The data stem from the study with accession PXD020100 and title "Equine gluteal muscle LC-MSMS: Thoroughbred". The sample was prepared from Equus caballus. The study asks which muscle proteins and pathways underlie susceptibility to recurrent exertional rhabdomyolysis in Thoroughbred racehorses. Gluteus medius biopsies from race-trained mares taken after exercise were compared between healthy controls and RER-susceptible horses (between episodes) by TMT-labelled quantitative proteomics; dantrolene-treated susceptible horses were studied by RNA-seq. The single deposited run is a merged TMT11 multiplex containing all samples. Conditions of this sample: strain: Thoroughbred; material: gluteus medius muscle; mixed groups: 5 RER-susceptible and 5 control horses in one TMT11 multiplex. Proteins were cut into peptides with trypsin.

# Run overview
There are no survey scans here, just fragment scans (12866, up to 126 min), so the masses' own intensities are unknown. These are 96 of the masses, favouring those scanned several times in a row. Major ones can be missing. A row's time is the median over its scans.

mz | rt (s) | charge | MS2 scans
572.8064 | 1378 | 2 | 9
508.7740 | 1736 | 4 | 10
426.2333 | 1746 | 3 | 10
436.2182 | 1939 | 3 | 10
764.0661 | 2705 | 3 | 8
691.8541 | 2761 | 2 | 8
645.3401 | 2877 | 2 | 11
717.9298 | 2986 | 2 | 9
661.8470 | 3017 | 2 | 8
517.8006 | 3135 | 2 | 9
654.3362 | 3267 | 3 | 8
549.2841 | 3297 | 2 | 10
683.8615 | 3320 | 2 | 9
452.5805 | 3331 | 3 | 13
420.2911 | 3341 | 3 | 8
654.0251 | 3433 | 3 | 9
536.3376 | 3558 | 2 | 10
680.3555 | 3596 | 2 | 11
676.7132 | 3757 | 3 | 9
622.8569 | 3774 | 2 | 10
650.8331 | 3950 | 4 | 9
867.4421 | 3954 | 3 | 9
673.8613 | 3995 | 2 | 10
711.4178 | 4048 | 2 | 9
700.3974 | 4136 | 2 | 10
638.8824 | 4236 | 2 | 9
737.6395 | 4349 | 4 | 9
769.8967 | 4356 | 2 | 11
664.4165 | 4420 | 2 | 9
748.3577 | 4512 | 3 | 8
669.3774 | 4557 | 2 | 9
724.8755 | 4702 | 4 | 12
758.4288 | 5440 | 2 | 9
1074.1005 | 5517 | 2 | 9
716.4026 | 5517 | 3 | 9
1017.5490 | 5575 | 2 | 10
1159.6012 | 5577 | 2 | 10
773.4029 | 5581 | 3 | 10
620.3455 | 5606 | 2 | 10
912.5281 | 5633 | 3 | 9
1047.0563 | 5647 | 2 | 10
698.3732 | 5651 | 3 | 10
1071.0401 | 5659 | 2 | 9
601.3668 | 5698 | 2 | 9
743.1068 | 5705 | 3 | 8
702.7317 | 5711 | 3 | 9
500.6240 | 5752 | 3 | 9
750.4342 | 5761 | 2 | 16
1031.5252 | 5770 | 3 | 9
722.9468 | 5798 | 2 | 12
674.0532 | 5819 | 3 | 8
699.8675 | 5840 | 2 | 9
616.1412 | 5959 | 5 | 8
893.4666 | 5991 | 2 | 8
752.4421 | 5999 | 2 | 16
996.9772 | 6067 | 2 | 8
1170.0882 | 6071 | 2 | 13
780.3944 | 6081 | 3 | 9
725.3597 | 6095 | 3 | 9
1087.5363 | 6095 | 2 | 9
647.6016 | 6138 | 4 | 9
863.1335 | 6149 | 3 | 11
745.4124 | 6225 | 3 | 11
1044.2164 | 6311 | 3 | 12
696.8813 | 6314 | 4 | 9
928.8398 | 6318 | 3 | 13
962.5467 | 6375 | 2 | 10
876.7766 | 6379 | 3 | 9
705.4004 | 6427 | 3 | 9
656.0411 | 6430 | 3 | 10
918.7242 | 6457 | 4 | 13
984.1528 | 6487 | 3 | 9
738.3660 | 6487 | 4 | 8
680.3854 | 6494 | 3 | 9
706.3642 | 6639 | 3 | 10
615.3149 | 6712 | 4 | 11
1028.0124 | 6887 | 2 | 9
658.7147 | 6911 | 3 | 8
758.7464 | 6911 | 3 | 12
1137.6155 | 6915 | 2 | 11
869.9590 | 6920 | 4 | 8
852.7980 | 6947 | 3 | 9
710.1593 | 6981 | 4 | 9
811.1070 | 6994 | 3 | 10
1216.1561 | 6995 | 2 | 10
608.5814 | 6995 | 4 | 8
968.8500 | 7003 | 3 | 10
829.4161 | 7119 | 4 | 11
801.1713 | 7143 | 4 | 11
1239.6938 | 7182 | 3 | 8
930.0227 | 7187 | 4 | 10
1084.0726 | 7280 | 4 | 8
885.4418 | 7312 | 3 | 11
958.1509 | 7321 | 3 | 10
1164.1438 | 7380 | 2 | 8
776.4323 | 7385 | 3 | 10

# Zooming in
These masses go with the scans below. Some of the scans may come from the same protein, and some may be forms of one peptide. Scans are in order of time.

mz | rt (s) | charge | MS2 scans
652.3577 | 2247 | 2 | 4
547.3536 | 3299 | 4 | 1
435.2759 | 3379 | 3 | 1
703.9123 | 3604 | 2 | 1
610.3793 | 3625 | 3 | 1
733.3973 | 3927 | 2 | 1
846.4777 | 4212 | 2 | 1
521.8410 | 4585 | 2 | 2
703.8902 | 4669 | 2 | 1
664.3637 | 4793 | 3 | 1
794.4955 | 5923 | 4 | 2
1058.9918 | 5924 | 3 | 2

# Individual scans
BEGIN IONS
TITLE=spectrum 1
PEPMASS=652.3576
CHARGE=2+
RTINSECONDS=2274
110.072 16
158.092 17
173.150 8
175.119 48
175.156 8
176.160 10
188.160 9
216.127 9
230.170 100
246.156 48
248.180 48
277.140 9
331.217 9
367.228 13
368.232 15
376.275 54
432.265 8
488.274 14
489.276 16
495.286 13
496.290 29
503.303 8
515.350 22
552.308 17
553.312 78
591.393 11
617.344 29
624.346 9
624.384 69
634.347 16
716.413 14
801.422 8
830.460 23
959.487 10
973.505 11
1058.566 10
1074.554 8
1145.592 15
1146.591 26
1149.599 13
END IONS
Identified fragments: y1 175.119; y2 246.156; y7 801.422; y9 973.505; b1 331.217; b2 432.265; b3 503.303; b4 617.344; b5 716.413; b6 830.460; b8 1058.566; y1-17 158.092; whole tag 230.170
Putative peptide: (tmt)-TTANVNVEAR
Reliability: 99%
Source protein: Titin (TTN, A0A5F5PKC5)

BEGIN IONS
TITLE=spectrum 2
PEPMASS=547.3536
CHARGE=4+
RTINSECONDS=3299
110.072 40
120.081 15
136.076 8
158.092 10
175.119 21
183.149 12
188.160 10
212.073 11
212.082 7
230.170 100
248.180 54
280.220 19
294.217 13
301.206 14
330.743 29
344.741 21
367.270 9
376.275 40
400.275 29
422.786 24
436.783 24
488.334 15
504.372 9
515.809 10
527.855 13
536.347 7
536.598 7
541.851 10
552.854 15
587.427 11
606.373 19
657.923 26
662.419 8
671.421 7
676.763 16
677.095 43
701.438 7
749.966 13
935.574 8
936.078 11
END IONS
Identified fragments: y1 376.275; y2^2 367.270; y4^2 488.334; y5^2 552.854; y7^2 657.923; y8^2 701.438; y9^2 749.966; b1 587.427; b1^2 294.217; b2^2 344.741; b4^2 436.783; b6^2 541.851; b7^2 606.373; y3-18^2 422.786; whole tag 230.170
Putative peptide: (tmt)-K(tmt)TPSPIELEK(tmt)K(tmt)
Reliability: 99%
Source protein: Titin (TTN, A0A5F5PKC5)

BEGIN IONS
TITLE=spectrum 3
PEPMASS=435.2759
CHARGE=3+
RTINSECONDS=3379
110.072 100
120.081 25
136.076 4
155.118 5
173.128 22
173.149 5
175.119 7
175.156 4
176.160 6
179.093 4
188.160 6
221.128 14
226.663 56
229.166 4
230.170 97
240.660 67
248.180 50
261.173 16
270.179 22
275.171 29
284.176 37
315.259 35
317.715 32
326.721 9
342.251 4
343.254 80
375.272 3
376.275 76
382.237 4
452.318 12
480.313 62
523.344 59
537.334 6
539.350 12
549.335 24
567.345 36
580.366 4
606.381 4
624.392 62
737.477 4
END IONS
Identified fragments: y1 376.275; y2 523.344; y3 624.392; y4 737.477; b1 343.254; b2 480.313; b2^2 240.660; b3 567.345; b3^2 284.176; y3-18 606.381; b3-18 549.335; b3-18^2 275.171; b5-18^2 382.237; a1 315.259; a2 452.318; a3 539.350; immonium H 110.072; immonium F 120.081; whole tag 230.170
Putative peptide: (tmt)-IHSITFK(tmt)
Reliability: 99%
Source protein: Titin (TTN, A0A5F5PKC5)

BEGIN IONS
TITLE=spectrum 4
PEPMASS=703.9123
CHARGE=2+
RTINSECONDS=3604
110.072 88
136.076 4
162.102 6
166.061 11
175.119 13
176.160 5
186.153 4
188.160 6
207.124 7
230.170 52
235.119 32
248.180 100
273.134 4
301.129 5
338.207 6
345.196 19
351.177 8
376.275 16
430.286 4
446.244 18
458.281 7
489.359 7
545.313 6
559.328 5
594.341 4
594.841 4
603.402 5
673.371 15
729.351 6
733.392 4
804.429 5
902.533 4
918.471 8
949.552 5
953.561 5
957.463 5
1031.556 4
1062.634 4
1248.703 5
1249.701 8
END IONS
Identified fragments: y1 376.275; y2 489.359; y3 603.402; y7 949.552; y8 1062.634; b1 345.196; b2 458.281; b3 545.313; b5 733.392; b6 804.429; b7 918.471; b8 1031.556; a2 430.286; whole tag 230.170
Putative peptide: (tmt)-DLSSTANLK(tmt)
Reliability: 99%
Source protein: Titin (TTN, A0A5F5PKC5)

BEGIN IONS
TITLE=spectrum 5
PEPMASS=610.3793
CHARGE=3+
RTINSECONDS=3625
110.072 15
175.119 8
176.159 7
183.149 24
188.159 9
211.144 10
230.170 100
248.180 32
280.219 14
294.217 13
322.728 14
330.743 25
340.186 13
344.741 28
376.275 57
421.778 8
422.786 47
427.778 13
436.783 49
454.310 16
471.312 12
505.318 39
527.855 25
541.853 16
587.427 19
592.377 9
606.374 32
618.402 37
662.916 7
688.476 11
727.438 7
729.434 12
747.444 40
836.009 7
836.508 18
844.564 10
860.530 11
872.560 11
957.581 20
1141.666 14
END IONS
Compared with scan 2, this peptide measures about 357.27 Da lighter. The peaks in common include scan 2's b1, b1^2, b2^2, b4^2, b6^2, b7^2 and y1.
Identified fragments: y1 376.275; y2 505.318; y3 618.402; y4 747.444; y5 860.530; y6 957.581; y8 1141.666; b1 587.427; b1^2 294.217; b2 688.476; b2^2 344.741; b4 872.560; b4^2 436.783; b6^2 541.853; b7^2 606.374; b8^2 662.916; b9^2 727.438; y4-18 729.434; b4-18^2 427.778; a4 844.564; int(PI-28) 183.149; int(PI) 211.144; int(PIE) 340.186; whole tag 230.170
Putative peptide: (tmt)-K(tmt)TPSPIELEK(tmt)
Reliability: 99%
Source protein: Titin (TTN, A0A5F5PKC5)

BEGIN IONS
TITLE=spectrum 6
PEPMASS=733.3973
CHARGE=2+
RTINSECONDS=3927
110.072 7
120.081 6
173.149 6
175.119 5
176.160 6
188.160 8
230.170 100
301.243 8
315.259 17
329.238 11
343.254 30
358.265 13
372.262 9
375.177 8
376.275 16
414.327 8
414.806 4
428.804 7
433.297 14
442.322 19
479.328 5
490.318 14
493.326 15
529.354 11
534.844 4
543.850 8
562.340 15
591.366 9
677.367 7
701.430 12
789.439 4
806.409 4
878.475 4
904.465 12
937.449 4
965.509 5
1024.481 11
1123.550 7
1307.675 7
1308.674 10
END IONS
Identified fragments: y1 376.275; y2 433.297; y3 562.340; y4 677.367; y5 806.409; y6 937.449; y7 1024.481; y8 1123.550; b1 343.254; b2 442.322; b3 529.354; b5 789.439; b6 904.465; y1-18 358.265; a1 315.259; a2 414.327; whole tag 230.170
Putative peptide: (tmt)-LVSMEDEGK(tmt)
Reliability: 99%
Source protein: Titin (TTN, A0A5F5PKC5)

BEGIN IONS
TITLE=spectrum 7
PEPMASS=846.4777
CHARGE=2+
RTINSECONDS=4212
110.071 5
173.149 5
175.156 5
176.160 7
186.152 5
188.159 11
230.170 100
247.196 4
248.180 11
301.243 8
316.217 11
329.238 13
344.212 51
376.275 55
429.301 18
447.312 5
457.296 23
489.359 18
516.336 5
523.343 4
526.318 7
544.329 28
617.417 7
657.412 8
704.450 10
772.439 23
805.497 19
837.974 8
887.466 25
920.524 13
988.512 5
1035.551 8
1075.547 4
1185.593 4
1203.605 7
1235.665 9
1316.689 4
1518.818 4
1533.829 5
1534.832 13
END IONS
Identified fragments: y1 376.275; y2 489.359; y3 617.417; y4 704.450; y5 805.497; y6 920.524; y7 1035.551; y9 1235.665; b1 344.212; b2 457.296; b3 544.329; b4 657.412; b5 772.439; b6 887.466; b7 988.512; b8 1075.547; b9 1203.605; b10 1316.689; b3-18 526.318; b9-18 1185.593; a1 316.217; a2 429.301; a3 516.336; parent-17^2 837.974; whole tag 230.170
Putative peptide: (tmt)-NLSIDDTSQIK(tmt)
Reliability: 99%
Source protein: Titin (TTN, A0A5F5PKC5)

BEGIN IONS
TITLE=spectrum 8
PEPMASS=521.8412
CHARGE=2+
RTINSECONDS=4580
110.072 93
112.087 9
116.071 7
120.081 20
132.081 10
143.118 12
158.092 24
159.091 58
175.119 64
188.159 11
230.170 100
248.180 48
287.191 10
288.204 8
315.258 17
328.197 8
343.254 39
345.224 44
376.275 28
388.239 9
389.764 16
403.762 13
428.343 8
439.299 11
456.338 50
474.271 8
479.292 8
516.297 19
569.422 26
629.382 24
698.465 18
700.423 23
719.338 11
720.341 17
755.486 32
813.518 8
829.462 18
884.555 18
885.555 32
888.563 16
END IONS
Identified fragments: y1 175.119; y2 288.204; y3 345.224; y4 474.271; b1 343.254; b2 456.338; b3 569.422; b4 698.465; b5 755.486; y1-17 158.092; y3-17 328.197; a1 315.258; a2 428.343; immonium R-17 112.087; whole tag 230.170
Putative peptide: (tmt)-LIIEGIR
Reliability: 99%
Source protein: Titin (TTN, A0A5F5PKC5)

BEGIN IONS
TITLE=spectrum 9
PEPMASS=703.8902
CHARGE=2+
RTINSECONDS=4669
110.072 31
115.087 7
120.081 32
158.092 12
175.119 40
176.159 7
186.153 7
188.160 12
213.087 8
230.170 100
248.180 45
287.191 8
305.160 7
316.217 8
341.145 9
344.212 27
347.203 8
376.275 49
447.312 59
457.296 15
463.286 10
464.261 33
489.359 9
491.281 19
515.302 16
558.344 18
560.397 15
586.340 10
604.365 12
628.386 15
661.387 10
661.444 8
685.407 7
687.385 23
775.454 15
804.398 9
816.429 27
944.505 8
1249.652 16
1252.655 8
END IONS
Identified fragments: y1 175.119; y3 347.203; b1 287.191; b3 515.302; b4 628.386; b5 775.454; y1-17 158.092; immonium F 120.081; whole tag 230.170
Putative peptide: (tmt)-GVELFVGETAR
Reliability: 99%
Source protein: Titin (TTN, A0A5F5PKC5)
Looks chimeric with: (tmt)-NLTEEM(ox)AGLDETIAK(tmt)/3 at m/z 703.70, with y1 376.275; y2 447.312; b2 457.296; b3 558.344; y3 560.397; y4 661.444; b4 687.385; b5 816.429

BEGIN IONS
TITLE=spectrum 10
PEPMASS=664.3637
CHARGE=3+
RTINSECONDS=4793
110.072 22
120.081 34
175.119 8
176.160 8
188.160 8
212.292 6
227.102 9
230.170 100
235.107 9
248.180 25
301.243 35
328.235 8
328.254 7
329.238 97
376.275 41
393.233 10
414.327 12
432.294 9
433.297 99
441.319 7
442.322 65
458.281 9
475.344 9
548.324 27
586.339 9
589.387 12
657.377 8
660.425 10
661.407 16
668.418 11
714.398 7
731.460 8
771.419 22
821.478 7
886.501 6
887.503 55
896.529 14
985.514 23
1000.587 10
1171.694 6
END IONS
Identified fragments: y1 376.275; y2 475.344; y3 589.387; y4 660.425; y5 731.460; b2 458.281; b3 586.339; b4 657.377; b5 714.398; b6 771.419; b8 985.514; immonium F 120.081; whole tag 230.170
Putative peptide: (tmt)-LDQAGGVDFQAANVK(tmt)
Reliability: 99%
Source protein: Titin (TTN, A0A5F5PKC5)

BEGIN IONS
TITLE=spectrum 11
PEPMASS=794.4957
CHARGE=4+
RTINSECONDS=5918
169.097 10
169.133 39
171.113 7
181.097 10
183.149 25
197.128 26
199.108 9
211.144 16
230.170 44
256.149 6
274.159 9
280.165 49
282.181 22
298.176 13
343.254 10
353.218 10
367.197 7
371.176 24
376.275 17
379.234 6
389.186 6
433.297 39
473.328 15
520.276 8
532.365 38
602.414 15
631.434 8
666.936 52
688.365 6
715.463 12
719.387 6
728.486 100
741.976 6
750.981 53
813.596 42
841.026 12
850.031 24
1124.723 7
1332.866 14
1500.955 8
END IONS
Identified fragments: y1 376.275; y2 433.297; y3 532.365; y4 631.434; y5 728.486; y9 1124.723; b1 343.254; b3 813.596; b7^2 602.414; b8 1332.866; b8^2 666.936; b9^2 715.463; b10 1500.955; b10^2 750.981; b12^2 850.031; b10-18^2 741.976; b12-18^2 841.026; int(PA) 169.097; int(PV-28) 169.133; int(PT-28) 171.113; int(PT-18) 181.097; int(PI-28) 183.149; int(PV) 197.128; int(PT) 199.108; int(PI) 211.144; int(PVT-18) 280.165; int(PIA) 282.181; int(PVT) 298.176; int(PIAA) 353.218; int(PAPT) 367.197; int(PPPVE) 520.276; whole tag 230.170
Putative peptide: (tmt)-IIK(tmt)PPPVEPAPTPIAAPVTVPVVGK(tmt)
Reliability: 99%
Source protein: Titin (TTN, A0A5F5PKC5)

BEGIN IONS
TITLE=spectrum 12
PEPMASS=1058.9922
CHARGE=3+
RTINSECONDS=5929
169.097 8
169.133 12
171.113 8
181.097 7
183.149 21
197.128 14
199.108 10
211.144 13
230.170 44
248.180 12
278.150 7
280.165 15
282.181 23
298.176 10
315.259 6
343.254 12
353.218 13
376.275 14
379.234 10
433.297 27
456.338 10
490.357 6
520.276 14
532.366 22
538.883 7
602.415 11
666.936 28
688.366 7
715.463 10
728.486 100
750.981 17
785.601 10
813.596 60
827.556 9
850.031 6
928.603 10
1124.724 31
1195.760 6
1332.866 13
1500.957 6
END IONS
Same neutral mass as scan 11, at another charge and at about the same time. The peaks in common include that scan's b10, b10^2, b12^2, y1, y2, y3, y5 and y9.
Identified fragments: y1 376.275; y2 433.297; y3 532.366; y5 728.486; y6 827.556; y7 928.603; y9 1124.724; y10 1195.760; b1 343.254; b2 456.338; b3 813.596; b7^2 602.415; b8 1332.866; b8^2 666.936; b9^2 715.463; b10 1500.957; b10^2 750.981; b12^2 850.031; a1 315.259; a3 785.601; int(PA) 169.097; int(PV-28) 169.133; int(PT-28) 171.113; int(PT-18) 181.097; int(PI-28) 183.149; int(PV) 197.128; int(PT) 199.108; int(PI) 211.144; int(PVT-18) 280.165; int(PIA) 282.181; int(PVT) 298.176; int(PIAA) 353.218; int(PPPVE) 520.276; whole tag 230.170
Putative peptide: (tmt)-IIK(tmt)PPPVEPAPTPIAAPVTVPVVGK(tmt)
Reliability: 99%
Source protein: Titin (TTN, A0A5F5PKC5)

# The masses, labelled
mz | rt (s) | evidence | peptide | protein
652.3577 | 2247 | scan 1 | (tmt)-TTANVNVEAR | TTN
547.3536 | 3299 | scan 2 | (tmt)-K(tmt)TPSPIELEK(tmt)K(tmt) | TTN
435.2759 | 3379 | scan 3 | (tmt)-IHSITFK(tmt) | TTN
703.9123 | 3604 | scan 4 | (tmt)-DLSSTANLK(tmt) | TTN
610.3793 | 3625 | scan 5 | (tmt)-K(tmt)TPSPIELEK(tmt) | TTN
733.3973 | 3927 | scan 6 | (tmt)-LVSMEDEGK(tmt) | TTN
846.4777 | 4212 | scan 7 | (tmt)-NLSIDDTSQIK(tmt) | TTN
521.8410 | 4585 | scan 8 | (tmt)-LIIEGIR | TTN
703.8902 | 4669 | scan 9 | (tmt)-GVELFVGETAR | TTN
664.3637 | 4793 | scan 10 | (tmt)-LDQAGGVDFQAANVK(tmt) | TTN
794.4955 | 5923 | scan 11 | (tmt)-IIK(tmt)PPPVEPAPTPIAAPVTVPVVGK(tmt) | TTN
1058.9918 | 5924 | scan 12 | (tmt)-IIK(tmt)PPPVEPAPTPIAAPVTVPVVGK(tmt) | TTN

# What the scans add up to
- Scans 1, 2, 3, 4, 5, 6, 7, 8, 9, 10, 11 and 12: 11 peptides of Titin (TTN, A0A5F5PKC5). These scans cover residues 11921-11945, 11969-11979, 12539-12547, 12630-12639, 12649-12659, 12812-12818, 12863-12889 and 13060-13074 of its 34359 residues.